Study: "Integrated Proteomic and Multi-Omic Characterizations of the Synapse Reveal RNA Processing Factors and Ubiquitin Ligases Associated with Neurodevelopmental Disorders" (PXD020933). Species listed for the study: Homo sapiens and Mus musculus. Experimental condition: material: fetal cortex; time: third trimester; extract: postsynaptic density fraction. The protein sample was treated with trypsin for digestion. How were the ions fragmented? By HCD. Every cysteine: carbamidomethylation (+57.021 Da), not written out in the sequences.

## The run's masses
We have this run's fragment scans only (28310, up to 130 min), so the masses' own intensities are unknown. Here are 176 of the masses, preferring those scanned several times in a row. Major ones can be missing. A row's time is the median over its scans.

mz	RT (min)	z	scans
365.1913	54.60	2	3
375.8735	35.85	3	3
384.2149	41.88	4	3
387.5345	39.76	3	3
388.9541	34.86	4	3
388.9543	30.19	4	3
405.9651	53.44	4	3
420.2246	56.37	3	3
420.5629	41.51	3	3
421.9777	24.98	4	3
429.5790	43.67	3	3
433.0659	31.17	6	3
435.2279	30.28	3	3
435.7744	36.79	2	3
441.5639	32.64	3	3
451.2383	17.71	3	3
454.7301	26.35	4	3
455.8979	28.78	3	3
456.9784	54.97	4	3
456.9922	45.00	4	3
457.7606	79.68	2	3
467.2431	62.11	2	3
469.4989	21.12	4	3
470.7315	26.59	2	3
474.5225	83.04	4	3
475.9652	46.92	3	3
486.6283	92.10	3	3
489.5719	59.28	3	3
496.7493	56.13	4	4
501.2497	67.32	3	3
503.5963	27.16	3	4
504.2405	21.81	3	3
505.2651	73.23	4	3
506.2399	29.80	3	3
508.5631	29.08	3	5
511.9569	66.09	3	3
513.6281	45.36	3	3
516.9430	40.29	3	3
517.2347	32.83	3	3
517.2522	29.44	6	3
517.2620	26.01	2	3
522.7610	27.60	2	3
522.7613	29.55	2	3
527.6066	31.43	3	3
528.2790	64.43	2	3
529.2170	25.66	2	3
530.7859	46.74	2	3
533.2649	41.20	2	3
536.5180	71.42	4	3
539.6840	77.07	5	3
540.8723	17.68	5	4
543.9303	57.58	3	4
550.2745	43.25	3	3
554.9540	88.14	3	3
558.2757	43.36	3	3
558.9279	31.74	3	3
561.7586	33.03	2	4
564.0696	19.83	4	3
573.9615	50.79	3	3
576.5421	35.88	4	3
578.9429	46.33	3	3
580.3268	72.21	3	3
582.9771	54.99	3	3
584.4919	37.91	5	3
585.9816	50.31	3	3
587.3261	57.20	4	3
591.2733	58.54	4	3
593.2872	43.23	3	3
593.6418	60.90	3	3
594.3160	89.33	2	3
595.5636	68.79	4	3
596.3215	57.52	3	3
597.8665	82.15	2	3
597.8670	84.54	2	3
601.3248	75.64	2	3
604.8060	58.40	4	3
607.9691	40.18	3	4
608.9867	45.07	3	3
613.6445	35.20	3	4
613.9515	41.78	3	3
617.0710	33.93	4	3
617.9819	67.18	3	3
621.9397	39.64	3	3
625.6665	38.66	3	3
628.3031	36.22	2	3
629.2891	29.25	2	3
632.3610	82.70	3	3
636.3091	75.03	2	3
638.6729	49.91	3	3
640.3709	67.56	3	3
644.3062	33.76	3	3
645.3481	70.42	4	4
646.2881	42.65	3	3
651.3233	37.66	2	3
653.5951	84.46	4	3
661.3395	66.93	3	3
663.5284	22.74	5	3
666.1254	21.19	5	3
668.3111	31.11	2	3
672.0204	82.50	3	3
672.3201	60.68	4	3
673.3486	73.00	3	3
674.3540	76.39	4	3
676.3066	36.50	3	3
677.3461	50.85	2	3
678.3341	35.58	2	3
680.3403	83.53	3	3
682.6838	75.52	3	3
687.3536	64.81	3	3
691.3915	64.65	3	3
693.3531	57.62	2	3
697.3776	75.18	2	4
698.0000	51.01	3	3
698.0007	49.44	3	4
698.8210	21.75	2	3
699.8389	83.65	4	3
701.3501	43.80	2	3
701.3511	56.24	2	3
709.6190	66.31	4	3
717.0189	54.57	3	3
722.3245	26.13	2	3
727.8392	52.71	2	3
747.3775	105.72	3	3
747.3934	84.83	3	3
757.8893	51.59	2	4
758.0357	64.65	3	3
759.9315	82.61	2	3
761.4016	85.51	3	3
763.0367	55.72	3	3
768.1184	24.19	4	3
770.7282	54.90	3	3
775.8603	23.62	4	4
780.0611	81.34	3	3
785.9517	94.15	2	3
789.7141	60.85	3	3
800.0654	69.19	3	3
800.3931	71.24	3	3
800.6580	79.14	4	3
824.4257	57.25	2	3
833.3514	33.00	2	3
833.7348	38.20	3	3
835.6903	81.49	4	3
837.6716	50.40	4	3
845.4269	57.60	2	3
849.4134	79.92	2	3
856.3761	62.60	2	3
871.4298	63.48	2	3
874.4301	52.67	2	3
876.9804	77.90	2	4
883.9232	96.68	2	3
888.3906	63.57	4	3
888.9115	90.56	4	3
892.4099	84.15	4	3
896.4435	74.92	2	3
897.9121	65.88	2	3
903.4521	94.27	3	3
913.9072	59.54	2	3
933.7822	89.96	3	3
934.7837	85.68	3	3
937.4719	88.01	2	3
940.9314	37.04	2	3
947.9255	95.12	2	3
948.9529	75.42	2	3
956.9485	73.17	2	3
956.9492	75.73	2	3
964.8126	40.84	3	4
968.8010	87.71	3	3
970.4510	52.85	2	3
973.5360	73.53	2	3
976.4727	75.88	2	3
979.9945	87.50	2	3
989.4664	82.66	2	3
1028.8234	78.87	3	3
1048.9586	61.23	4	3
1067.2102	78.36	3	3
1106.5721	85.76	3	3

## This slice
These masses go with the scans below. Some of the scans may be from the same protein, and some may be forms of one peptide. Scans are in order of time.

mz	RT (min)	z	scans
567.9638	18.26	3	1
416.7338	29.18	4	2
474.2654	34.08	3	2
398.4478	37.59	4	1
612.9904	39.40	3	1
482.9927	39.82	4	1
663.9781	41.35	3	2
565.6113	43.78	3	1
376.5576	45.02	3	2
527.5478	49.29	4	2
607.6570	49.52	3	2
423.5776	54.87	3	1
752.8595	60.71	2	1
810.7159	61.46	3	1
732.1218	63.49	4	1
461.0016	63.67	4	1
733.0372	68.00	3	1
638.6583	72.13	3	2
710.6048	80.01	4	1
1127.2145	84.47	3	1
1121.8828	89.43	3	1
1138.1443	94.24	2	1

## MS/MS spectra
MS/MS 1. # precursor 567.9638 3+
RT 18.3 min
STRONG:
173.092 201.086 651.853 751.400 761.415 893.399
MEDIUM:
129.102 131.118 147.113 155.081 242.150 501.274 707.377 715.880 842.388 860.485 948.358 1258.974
Shortlist:
#1 AEAQGKQEVESLREK [0.90]
Fragment annotation:
y13++ 751.400
b2 201.086
a2 173.092
y11++ 651.853
y6 761.415
y1-H2O 129.102
b8 842.388
y7 860.485
y12-NH3++ 707.377
y12++ 715.880
y1 147.113

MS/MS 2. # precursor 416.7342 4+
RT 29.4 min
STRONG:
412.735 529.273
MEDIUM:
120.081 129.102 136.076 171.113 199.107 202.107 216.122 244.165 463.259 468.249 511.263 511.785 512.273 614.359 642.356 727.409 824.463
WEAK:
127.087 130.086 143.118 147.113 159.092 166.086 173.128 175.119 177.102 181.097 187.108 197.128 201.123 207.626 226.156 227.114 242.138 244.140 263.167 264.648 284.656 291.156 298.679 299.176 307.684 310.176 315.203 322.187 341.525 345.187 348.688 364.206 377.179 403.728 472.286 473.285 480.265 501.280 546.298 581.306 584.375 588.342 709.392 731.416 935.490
Shortlist:
#1 SRTPSLPTPPTREPK [0.99]
Fragment annotation:
y7++ 412.735
b5 529.273
b5-H2O 511.263
y6 727.409
internal-TP-CO 171.113
y7 824.463
y1-H2O 129.102
b6 642.356
y2 244.165
a6 614.359
y9++ 511.785
internal-TP 199.107
y8++ 463.259
y6++ 364.206
a5 501.280
y1 147.113
b3 345.187
internal-TP-H2O 181.097
internal-PPTRE 581.306
y7-H2O++ 403.728
y9+++ 341.525
b2 244.140
internal-SL 201.123
b2-NH3 227.114
y1-NH3 130.086
y2-H2O 226.156
internal-SL-CO 173.128
y3++ 187.108
y6-H2O 709.392

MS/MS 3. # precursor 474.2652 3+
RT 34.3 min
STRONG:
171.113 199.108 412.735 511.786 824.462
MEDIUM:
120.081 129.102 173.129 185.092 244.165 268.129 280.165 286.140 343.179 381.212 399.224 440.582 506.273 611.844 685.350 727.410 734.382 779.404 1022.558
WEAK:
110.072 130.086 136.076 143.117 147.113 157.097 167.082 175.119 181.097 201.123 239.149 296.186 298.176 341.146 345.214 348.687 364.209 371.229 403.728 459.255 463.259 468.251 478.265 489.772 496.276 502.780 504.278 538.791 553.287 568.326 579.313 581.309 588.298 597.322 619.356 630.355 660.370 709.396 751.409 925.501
Against scan 2, this peptide measures about 243.13 Da lighter. The peaks in common include scan 2's y1, y2, y6, y6++, y7, y7++, y8++ and y9++. Shifted by that mass: scan 2's b5 to 286.140 (b3 here), b6 to 399.224 (b4 here).
Shortlist:
#1 TPSLPTPPTREPK [0.99]
Fragment annotation:
y7++ 412.735
y9++ 511.786
a2 171.113
y7 824.462
b2 199.108
y6 727.410
y2 244.165
y12+++ 440.582
internal-SL-CO 173.129
y1-H2O 129.102
internal-PS 185.092
b3-H2O 268.129
y9 1022.558
internal-PSL-H2O 280.165
y11++ 611.844
b3 286.140
b4-H2O 381.212
b4 399.224
y1 147.113
y10++ 568.326
internal-PS-H2O 167.082
internal-PSL 298.176
y6++ 364.209
y9-H2O++ 502.780
internal-PS-CO 157.097
b2-H2O 181.097
y7-H2O++ 403.728
internal-SL 201.123
b5-H2O 478.265
y8++ 463.259
b6-H2O 579.313
y8 925.501
y1-NH3 130.086
a4 371.229
y12++ 660.370
b6 597.322
y5 630.355
b5 496.276
y6-H2O 709.396

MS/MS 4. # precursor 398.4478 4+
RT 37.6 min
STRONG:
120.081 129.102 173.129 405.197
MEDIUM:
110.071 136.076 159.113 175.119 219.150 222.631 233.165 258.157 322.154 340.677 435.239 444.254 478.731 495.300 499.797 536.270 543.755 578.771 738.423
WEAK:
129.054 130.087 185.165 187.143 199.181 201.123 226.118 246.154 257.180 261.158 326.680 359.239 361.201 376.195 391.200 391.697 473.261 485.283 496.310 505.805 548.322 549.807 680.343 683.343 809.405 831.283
Shortlist:
#1 SRLGEHEFEALM[+15.9949]R [0.99]
Fragment annotation:
Imm-F 120.081
b7++ 405.197
y1 175.119
Imm-H 110.071
y2 322.154
b8++ 478.731
b6++ 340.677
y2-CH4SO 258.157
b10++ 578.771
y3 435.239
y6++ 391.697
b6 680.343

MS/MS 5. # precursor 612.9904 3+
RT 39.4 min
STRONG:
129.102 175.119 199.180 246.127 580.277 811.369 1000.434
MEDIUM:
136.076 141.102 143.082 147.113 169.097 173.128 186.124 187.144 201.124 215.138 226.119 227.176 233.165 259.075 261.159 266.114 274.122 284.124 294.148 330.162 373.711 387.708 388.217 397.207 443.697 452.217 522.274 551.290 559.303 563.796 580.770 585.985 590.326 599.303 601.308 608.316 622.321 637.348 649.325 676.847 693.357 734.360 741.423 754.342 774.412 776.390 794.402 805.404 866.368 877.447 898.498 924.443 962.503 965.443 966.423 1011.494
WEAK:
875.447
Shortlist:
#1 CIIHLHTPATAAVSAM[+15.9949]K [0.99]
Fragment annotation:
y1-H2O 129.102
a2 246.127
y4 452.217
y10 962.503
b2 274.122
y1 147.113
y4-CH4SO 388.217
y6 622.321
b6++ 387.708
b6 774.412
y10-CH4SO 898.498
y8-H2O 776.390
b11-H2O++ 599.303
y8 794.402
y7 693.357
b11++ 608.316
b5 637.348
b10-H2O++ 563.796
y2 294.148
y5 551.290
b9++ 522.274
b7 875.447

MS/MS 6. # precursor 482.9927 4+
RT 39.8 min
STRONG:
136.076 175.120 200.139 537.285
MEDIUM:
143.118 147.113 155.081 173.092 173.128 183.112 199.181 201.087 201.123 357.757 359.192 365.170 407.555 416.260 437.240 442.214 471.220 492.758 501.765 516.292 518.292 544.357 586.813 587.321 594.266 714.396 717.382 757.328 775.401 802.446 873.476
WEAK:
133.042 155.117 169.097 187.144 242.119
Shortlist:
#1 AQHEQYVAEAEEKLQR [0.99]
Fragment annotation:
Imm-Y 136.076
y9++ 537.285
y1 175.120
b6 757.328
b5 594.266
y8++ 501.765
y7 873.476
internal-AE-CO 173.092
y7++ 437.240
y8-H2O++ 492.758
internal-AE 201.087
y6 802.446
y3 416.260
y4 544.357
y10++ 586.813

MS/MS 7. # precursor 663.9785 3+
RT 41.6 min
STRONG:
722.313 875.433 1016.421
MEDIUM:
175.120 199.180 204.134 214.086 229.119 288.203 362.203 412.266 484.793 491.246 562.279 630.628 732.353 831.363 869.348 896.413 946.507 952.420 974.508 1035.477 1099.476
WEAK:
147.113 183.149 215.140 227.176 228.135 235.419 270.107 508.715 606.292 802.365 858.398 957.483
Shortlist:
#1 GRVVYENGVFM[+15.9949]CAEGTGK [0.99]
Fragment annotation:
b8 875.433
y9 1016.421
y7 722.313
b9 974.508
y9-CH4SO 952.420
a9 946.507
y4 362.203
y8 869.348
y5 491.246
y2 204.134
y6 562.279
b4 412.266
b9-NH3 957.483
y9++ 508.715
y1 147.113

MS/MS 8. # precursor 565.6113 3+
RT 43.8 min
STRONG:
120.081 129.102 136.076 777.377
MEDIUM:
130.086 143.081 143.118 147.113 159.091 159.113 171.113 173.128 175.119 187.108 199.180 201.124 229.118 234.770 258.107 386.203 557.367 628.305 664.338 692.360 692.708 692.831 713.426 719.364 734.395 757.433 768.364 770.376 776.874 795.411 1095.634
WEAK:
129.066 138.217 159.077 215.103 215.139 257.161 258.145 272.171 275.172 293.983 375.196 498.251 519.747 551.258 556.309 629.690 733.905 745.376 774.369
Shortlist:
#1 AADLRQDFNLM[+15.9949]EQK [0.99]
Fragment annotation:
y1-H2O 129.102
Imm-F 120.081
y12++ iso1 777.377
y1 147.113
b2 143.081
y12++ 776.874
y1-NH3 130.086
y11++ 719.364
b7 770.376
y3-H2O 386.203
y5 664.338
b3 258.107
y12-NH3++ 768.364
y4 551.258
y2-NH3 258.145
y2 275.172
y2-H2O 257.161

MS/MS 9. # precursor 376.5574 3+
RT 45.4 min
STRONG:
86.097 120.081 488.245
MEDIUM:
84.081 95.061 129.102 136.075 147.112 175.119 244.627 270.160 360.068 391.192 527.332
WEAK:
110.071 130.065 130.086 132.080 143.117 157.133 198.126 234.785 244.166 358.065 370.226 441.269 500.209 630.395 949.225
Shortlist:
#1 KLVWIPSER [0.99]
Fragment annotation:
Imm-L/I 86.097
y4 488.245
Imm-K-NH3 84.081
y4++ 244.627
y1 175.119
y3 391.192
b4 527.332

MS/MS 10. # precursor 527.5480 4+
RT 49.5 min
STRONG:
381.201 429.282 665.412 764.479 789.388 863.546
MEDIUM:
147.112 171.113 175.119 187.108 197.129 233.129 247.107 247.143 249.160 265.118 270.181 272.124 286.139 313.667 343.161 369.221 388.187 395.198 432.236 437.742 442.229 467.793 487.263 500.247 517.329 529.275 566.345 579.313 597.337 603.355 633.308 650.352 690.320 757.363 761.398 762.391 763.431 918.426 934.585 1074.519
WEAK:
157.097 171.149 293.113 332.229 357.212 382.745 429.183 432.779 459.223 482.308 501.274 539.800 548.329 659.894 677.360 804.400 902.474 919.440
Shortlist:
#1 GVDRTPYLGDVAVVVHPGKK [0.99]
Fragment annotation:
b7 789.388
y7 764.479
y4 429.282
y8 863.546
y6 665.412
y12++ 603.355
y9 934.585
b3 272.124
internal-GDVA 343.161
a7 761.398
internal-LGD 286.139
y5 566.345
b6++ 313.667
y9++ 467.793
y1 147.112
b5 529.275
internal-LG 171.113
b7++ 395.198
y10++ 517.329
b10 1074.519
internal-VAV 270.181
y7++ 382.745
b8 902.474
b2 157.097
y3 332.229
a5 501.274
y13++ 659.894

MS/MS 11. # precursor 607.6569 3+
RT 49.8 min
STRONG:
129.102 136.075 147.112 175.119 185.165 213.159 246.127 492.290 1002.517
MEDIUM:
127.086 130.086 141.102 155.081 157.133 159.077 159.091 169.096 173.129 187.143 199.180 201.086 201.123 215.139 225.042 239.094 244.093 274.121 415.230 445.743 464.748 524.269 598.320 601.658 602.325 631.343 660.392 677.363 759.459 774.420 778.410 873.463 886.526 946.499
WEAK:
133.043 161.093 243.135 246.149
Relative to scan 5, this peptide measures about 16.00 Da lighter. The peaks in common include scan 5's b2 and y1. Shifted by that mass: scan 5's y7 to 677.363, y8 to 778.410, y10 to 946.499.
Shortlist:
#1 CIIHLHTPATAAVSAMK [0.90]
Fragment annotation:
y1-H2O 129.102
a2 246.127
y1 147.112
y1-NH3 130.086
y10 946.499
b4 524.269
b2 274.121
y8 778.410
y10-H2O++ 464.748
y7 677.363
a1 133.043

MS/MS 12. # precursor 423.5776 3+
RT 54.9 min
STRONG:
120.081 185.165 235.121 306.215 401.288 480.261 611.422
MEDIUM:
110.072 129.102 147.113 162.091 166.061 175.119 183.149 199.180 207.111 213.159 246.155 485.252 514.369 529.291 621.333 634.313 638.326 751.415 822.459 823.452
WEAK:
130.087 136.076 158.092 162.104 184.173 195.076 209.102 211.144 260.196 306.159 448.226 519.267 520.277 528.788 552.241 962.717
Shortlist:
#1 LVPHAIAFCLK [0.99]
Fragment annotation:
Imm-F 120.081
a2 185.165
y8++ 480.261
y7 822.459
y1-H2O 129.102
Imm-H 110.072
b2 213.159
y6 751.415
y1 147.113
y5 638.326
y2 260.196
y9++ 528.788
y9-NH3++ 520.277
internal-PHA 306.159
y1-NH3 130.087

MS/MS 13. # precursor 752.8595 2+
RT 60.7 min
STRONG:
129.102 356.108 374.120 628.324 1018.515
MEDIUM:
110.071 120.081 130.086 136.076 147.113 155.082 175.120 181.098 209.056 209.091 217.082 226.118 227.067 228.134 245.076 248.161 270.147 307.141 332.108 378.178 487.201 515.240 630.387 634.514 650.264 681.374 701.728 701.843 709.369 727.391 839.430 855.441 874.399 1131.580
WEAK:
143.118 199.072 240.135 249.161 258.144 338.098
Shortlist:
#1 [+42.0106]-DSELYQVLHACK [0.85]
#2 something else [0.15]
Fragment annotation:
b3 374.120
y1-H2O 129.102
y8 1018.515
b3-H2O 356.108
y5 628.324
y1 147.113
y4 515.240
b4 487.201
y9 1131.580
Imm-Y 136.076
y7 855.441
Imm-H 110.071
b2-H2O 227.067
a2 217.082
y3 378.178
b2 245.076
internal-QV 228.134
y1-NH3 130.086
y6 727.391
y2 307.141
b5 650.264

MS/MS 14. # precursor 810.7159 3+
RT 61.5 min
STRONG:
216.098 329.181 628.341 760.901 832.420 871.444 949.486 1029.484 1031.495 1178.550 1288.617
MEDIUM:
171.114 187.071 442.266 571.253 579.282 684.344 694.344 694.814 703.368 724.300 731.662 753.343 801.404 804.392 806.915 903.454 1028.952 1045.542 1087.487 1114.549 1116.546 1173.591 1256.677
Shortlist:
#1 GEWCGVELDEPLGKNDGAVAGTR [0.90]
Fragment annotation:
y19++ 949.486
internal-VAGT 329.181
y20++ 1029.484
y17++ 871.444
y22-NH3++ 1178.550
y13++ 628.341
y16++ 806.915
y14-NH3++ 684.344
y11 1045.542
b2 187.071

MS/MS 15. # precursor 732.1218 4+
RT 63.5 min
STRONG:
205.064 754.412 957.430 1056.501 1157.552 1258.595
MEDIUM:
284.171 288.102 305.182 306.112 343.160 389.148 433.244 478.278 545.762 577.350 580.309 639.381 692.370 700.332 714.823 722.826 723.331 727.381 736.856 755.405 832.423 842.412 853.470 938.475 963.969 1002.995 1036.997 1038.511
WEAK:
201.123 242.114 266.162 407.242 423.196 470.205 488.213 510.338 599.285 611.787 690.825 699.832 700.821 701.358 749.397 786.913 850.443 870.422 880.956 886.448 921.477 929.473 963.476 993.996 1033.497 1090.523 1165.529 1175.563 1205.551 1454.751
Shortlist: none found

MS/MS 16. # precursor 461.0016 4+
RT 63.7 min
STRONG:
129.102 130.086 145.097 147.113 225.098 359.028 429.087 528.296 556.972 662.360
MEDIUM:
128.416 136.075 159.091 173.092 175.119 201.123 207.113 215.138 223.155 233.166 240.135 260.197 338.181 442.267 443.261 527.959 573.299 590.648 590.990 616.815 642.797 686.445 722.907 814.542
Shortlist:
#1 ATSHICEVEKEIALLK [0.99]
Fragment annotation:
y1-H2O 129.102
y1-NH3 130.086
y1 147.113
y14+++ 556.972
a2 145.097
y6 686.445
y13+++ 527.959
y2 260.197
y12++ 722.907
y15+++ 590.648
internal-KEIA 442.267
y7 814.542
b2 173.092
b11++ 642.797
internal-SHI 338.181

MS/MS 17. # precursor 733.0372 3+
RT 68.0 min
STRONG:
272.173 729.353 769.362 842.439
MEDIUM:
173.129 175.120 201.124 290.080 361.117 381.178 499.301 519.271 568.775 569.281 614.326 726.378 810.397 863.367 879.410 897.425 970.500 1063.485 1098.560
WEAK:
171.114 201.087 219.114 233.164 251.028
Shortlist:
#1 LSRSGASSLWDPASPAPTSGPR [0.35]
#2 DKEQDLLQAGELFMEFRK [0.05]
#3 something else [0.60]
Fragment annotation (first sequence):
b8-NH3 729.353
y2 272.173
b9-NH3 842.439
y1 175.120
y6 614.326
b2 201.124
a2 173.129
y14++ 726.378
y11++ 519.271

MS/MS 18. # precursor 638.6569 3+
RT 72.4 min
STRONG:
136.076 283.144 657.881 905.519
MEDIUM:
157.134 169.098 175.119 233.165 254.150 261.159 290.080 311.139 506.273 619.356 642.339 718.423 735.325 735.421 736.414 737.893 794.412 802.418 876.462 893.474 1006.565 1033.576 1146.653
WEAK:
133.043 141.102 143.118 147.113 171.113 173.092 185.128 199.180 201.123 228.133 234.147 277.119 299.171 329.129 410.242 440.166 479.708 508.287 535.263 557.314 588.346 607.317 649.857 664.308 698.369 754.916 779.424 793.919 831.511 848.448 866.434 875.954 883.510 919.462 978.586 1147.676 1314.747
Shortlist:
#1 YFECPALQGIFTRPSK [0.99]
Fragment annotation:
Imm-Y 136.076
a2 283.144
y12++ 657.881
y8 905.519
b2 311.139
y9 1033.576
y13++ 737.893
y6 735.421
internal-IF 261.159
y14++ 802.418
internal-EC 290.080
internal-PA 169.098
internal-IF-CO 233.165
internal-AL-CO 157.134
y10 1146.653
y15++ iso1 876.462
y12 1314.747
internal-GI-CO 143.118
y15++ 875.954
internal-AL 185.128
Imm-C(cam) 133.043
internal-CPA 329.129
internal-LQG 299.171
y1 147.113
y5 588.346
internal-PA-CO 141.102
internal-GI 171.113
internal-PALQ 410.242
y9-H2O++ 508.287
internal-FE 277.119
y2 234.147

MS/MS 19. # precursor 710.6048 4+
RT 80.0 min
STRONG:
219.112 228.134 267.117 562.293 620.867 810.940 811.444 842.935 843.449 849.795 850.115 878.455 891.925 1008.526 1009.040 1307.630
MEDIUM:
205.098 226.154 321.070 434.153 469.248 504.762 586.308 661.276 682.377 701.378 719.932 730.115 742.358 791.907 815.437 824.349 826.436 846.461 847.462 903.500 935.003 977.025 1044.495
Shortlist:
#1 VQCCLYFIAPSGHGLKPLDIEFM[+15.9949]K [0.90]
Fragment annotation:
y15++ 842.935
y16++ 878.455
y15-CH4SO++ iso1 811.444
y15-CH4SO++ 810.940
y15+++ 562.293
y8 1008.526
b2 228.134
b6 824.349
y17++ 935.003
internal-CCL 434.153
y16-CH4SO++ 846.461
b5 661.276
y8++ 504.762

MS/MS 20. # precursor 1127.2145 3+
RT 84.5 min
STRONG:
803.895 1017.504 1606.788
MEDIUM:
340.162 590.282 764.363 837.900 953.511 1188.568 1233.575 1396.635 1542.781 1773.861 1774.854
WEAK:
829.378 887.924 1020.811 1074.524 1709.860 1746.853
Shortlist:
#1 SSSGM[+15.9949]PIRIENPNQFVPLYTDPQEVLEM[+15.9949]R [0.90]
Fragment annotation:
y13 1606.788
y8 1017.504
y13++ 803.895
b16 iso1 1774.854
y13-CH4SO 1542.781
b16 1773.861
b14++ 764.363
b15++ 837.900
b11 1188.568
internal-PNQ 340.162
y11 1396.635
y10 1233.575
y8-CH4SO 953.511
internal-PLYTD 590.282
b10 1074.524
b16-CH4SO 1709.860
b15-NH3++ 829.378

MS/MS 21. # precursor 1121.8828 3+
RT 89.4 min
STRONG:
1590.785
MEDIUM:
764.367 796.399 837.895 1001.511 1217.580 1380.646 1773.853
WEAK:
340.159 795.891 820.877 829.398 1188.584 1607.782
Against scan 20, this peptide measures about 16.00 Da lighter. The peaks in common include scan 20's b11, b14++, b15++ and b16. Shifted by that mass, divided by the ion's charge: scan 20's y8 to 1001.511, y10 to 1217.580, y11 to 1380.646, y13 to 1590.785, y13++ to 795.891.
Shortlist:
#1 SSSGM[+15.9949]PIRIENPNQFVPLYTDPQEVLEMR [0.90]
Fragment annotation:
y13 1590.785
y8 1001.511
b14++ 764.367
y11 1380.646
y10 1217.580
b16 1773.853
b15++ 837.895
y13++ iso1 796.399
y13++ 795.891
b11 1188.584
internal-PNQ 340.159
b15-NH3++ 829.398

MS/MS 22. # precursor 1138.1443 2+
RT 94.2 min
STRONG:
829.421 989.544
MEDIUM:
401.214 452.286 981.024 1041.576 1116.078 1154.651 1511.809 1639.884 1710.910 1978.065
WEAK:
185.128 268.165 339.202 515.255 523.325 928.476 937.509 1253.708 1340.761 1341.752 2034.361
Shortlist:
#1 IAIPGLAGAGNSVLLVSNLNPER [0.99]
Fragment annotation:
y20++ 989.544
y7 829.421
y16 1639.884
y17 1710.910
b5 452.286
y20 1978.065
y10 1154.651
y9 1041.576
y14 1511.809
y20-NH3++ 981.024
y3 401.214
internal-IPG 268.165
b2 185.128
internal-AIPG 339.202
y8 928.476
y12 1340.761
y11 1253.708
y4 515.255

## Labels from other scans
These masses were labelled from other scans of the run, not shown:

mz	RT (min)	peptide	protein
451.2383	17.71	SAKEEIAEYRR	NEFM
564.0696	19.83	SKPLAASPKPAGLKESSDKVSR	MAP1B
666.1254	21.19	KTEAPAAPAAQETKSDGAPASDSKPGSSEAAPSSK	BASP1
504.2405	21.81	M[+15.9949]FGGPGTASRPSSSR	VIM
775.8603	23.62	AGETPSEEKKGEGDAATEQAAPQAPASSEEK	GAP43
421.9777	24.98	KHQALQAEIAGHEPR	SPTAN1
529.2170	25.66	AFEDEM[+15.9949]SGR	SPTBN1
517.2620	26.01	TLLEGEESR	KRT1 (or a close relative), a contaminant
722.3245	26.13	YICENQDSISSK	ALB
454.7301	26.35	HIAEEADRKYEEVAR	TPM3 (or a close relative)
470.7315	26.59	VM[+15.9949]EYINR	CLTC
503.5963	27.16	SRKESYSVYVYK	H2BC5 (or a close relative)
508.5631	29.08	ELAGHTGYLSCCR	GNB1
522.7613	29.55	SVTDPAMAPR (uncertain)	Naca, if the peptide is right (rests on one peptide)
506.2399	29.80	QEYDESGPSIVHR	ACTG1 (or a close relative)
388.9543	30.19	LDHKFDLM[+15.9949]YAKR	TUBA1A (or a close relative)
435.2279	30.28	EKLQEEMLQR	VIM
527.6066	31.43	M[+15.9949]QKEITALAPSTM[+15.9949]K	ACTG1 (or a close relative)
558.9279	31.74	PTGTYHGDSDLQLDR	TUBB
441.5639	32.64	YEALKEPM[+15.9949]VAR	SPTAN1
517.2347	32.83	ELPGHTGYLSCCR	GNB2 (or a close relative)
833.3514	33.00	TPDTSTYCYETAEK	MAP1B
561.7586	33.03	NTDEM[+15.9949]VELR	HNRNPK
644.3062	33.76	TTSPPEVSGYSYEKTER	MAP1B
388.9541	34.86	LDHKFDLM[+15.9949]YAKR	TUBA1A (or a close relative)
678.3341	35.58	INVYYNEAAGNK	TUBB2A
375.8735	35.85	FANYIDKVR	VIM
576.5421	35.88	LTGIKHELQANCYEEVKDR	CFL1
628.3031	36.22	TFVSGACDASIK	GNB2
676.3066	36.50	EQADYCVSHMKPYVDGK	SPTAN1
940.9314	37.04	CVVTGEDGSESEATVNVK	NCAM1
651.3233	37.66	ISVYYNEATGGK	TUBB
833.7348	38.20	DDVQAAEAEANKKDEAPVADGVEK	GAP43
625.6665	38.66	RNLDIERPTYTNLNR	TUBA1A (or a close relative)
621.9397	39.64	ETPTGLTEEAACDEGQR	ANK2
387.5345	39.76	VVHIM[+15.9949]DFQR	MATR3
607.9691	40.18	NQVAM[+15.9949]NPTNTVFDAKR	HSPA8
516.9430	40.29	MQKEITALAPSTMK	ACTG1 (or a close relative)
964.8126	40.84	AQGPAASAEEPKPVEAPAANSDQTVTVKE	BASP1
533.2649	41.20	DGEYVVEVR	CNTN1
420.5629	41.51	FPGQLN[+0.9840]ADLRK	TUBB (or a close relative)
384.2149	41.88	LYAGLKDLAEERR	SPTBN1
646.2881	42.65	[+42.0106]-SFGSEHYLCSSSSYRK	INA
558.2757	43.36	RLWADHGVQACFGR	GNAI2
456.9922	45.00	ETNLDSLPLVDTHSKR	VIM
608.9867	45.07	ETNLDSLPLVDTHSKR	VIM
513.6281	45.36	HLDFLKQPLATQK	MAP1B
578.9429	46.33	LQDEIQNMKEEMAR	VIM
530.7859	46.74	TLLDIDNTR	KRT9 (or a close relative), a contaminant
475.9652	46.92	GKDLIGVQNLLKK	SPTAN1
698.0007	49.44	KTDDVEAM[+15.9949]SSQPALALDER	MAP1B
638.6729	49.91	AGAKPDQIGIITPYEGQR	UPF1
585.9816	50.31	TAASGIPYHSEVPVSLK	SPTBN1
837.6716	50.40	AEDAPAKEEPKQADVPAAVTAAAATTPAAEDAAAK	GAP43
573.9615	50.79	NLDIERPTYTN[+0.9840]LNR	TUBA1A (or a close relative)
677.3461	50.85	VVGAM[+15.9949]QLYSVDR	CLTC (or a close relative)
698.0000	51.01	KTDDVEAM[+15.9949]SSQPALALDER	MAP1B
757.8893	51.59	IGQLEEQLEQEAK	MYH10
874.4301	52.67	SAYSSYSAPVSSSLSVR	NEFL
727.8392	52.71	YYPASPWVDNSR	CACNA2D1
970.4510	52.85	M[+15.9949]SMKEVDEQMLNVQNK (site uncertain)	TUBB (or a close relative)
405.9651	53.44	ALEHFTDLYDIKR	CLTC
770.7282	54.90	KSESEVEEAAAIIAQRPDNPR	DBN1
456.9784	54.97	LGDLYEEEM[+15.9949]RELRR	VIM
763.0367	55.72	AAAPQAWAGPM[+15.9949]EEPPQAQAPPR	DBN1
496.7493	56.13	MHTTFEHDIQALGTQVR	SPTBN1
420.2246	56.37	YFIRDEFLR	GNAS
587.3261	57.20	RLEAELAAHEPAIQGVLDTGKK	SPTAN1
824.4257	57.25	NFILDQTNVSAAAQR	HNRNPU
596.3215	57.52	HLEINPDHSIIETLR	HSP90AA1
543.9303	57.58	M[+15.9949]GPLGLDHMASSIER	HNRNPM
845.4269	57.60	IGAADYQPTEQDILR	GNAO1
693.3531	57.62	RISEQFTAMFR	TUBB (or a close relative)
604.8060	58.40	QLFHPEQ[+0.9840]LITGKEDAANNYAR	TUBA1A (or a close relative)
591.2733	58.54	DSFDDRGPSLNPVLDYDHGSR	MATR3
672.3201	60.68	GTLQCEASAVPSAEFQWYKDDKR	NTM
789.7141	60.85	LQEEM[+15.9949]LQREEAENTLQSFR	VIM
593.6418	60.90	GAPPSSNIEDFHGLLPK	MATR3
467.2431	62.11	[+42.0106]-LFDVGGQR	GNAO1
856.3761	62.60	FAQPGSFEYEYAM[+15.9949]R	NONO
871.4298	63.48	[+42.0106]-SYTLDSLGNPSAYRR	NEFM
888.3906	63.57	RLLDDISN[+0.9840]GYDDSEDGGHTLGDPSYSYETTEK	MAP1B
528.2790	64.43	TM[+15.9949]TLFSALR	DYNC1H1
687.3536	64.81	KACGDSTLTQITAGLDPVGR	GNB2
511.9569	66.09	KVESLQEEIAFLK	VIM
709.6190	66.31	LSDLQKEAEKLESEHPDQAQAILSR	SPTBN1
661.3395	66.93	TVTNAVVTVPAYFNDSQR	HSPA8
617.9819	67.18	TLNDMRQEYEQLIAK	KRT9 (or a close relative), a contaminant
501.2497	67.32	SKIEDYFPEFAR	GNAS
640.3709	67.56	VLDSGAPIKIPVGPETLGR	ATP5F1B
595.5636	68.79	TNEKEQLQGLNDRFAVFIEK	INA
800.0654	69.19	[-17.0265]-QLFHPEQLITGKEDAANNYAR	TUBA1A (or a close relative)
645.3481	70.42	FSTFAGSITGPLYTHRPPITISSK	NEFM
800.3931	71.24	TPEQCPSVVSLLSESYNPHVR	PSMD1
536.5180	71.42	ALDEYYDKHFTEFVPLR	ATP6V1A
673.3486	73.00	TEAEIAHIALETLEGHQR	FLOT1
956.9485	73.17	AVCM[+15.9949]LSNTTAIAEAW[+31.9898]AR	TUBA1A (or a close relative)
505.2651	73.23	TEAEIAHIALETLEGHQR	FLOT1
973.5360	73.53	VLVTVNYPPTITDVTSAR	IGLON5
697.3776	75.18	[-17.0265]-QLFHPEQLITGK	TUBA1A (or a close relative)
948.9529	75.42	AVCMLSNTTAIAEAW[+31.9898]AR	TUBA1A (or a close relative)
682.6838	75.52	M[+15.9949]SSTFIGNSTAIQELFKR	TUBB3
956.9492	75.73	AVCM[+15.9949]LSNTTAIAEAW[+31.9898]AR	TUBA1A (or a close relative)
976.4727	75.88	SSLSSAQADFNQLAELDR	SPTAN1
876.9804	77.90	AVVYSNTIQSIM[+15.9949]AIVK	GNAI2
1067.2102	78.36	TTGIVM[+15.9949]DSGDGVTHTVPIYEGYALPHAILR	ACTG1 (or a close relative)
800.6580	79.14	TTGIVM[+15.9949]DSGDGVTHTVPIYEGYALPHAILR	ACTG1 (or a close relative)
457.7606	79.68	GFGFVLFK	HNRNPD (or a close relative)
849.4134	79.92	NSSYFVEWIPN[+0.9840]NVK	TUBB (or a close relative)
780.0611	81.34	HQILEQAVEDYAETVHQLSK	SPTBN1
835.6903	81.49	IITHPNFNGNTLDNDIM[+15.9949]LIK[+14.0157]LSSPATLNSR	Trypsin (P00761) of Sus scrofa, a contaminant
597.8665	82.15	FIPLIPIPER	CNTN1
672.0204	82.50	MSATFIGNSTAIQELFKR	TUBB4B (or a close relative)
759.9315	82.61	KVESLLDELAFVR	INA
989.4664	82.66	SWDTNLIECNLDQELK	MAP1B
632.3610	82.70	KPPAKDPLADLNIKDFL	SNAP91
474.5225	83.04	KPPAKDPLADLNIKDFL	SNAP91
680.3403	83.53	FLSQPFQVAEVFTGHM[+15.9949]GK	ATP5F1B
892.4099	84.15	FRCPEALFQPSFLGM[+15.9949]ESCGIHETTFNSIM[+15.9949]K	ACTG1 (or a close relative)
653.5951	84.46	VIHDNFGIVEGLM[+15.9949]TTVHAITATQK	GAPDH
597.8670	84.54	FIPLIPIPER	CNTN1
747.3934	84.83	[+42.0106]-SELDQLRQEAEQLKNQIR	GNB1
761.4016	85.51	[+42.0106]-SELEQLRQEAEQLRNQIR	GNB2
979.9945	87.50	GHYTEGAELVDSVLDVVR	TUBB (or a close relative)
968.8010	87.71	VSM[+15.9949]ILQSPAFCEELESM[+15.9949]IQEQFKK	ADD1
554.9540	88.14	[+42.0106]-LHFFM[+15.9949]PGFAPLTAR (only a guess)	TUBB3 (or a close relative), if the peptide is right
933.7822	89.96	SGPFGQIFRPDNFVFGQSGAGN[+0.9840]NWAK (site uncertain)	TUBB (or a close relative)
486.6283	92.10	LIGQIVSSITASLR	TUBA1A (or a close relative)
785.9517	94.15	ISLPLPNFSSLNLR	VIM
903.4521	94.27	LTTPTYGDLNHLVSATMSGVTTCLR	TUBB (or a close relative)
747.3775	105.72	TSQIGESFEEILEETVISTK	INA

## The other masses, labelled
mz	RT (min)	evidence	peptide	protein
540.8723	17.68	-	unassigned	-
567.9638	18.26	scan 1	AEAQGKQEVESLREK	CLIP2
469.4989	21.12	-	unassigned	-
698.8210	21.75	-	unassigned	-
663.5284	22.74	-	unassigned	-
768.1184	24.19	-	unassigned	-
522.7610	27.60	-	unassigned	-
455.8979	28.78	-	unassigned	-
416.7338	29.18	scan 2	SRTPSLPTPPTREPK	MAPT
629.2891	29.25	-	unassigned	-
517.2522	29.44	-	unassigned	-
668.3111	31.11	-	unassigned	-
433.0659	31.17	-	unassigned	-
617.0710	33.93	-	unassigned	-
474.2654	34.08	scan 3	TPSLPTPPTREPK	MAPT
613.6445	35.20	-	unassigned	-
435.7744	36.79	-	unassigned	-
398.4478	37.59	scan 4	SRLGEHEFEALM[+15.9949]R	ADD2
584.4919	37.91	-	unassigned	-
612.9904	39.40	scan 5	CIIHLHTPATAAVSAM[+15.9949]K	ADD2
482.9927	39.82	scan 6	AQHEQYVAEAEEKLQR	CLIP2
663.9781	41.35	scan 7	GRVVYENGVFM[+15.9949]CAEGTGK	DPYSL5
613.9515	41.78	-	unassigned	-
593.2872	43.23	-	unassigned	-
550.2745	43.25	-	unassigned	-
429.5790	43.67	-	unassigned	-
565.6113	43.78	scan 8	AADLRQDFNLM[+15.9949]EQK	ADD2
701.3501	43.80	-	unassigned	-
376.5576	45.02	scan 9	KLVWIPSER	MYH10
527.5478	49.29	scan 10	GVDRTPYLGDVAVVVHPGKK	DPYSL5
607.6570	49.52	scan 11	CIIHLHTPATAAVSAMK	ADD2
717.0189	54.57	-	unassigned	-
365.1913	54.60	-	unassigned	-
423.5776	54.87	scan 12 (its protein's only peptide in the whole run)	LVPHAIAFCLK	CAMSAP3 (or a close relative) (rests on one peptide)
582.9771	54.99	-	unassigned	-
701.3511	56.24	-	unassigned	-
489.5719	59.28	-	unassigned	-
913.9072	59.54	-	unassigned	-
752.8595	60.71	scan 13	[+42.0106]-DSELYQVLHACK	DPYSL5
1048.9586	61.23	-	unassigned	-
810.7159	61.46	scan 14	GEWCGVELDEPLGKNDGAVAGTR	CLIP2 (or a close relative)
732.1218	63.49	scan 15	unassigned	-
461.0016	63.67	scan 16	ATSHICEVEKEIALLK	CLIP2
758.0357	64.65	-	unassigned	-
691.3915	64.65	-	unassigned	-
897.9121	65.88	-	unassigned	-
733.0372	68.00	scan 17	LSRSGASSLWDPASPAPTSGPR (only a guess)	-
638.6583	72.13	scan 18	YFECPALQGIFTRPSK	CLIP2
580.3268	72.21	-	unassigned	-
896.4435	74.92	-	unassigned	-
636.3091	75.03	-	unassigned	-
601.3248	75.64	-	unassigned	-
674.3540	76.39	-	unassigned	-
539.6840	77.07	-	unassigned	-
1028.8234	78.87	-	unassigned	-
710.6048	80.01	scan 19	VQCCLYFIAPSGHGLKPLDIEFM[+15.9949]K	SEPTIN7
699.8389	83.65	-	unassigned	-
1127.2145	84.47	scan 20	SSSGM[+15.9949]PIRIENPNQFVPLYTDPQEVLEM[+15.9949]R	ADD2
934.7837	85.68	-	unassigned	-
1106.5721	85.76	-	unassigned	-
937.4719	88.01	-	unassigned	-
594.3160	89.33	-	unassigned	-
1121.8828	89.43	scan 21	SSSGM[+15.9949]PIRIENPNQFVPLYTDPQEVLEMR	ADD2
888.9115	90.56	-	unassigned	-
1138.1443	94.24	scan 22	IAIPGLAGAGNSVLLVSNLNPER	PTBP1
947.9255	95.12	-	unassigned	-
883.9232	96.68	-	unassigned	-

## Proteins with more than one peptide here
- Scans 1, 6, 14, 16 and 18: 5 peptides of CAP-Gly domain-containing linker protein 2 (CLIP2, Q9UDT6). These scans cover residues 129-144, 246-268, 385-416 and 772-786 of its 1046 residues. 1 of the peptides could also come from a close relative.
- Scans 2 and 3: 2 peptides of Microtubule-associated protein tau (MAPT, P10636). These scans cover residues 527-541 of its 758 residues.
- Scans 4, 5, 8, 11, 20 and 21: 4 peptides of Beta-adducin (ADD2, P35612). These scans cover residues 38-51, 224-240, 358-370 and 471-499 of its 726 residues.
- Scans 7, 10 and 13: 3 peptides of Dihydropyrimidinase-related protein 5 (DPYSL5, Q9BPU6). These scans cover residues 171-182, 443-460 and 486-505 of its 564 residues.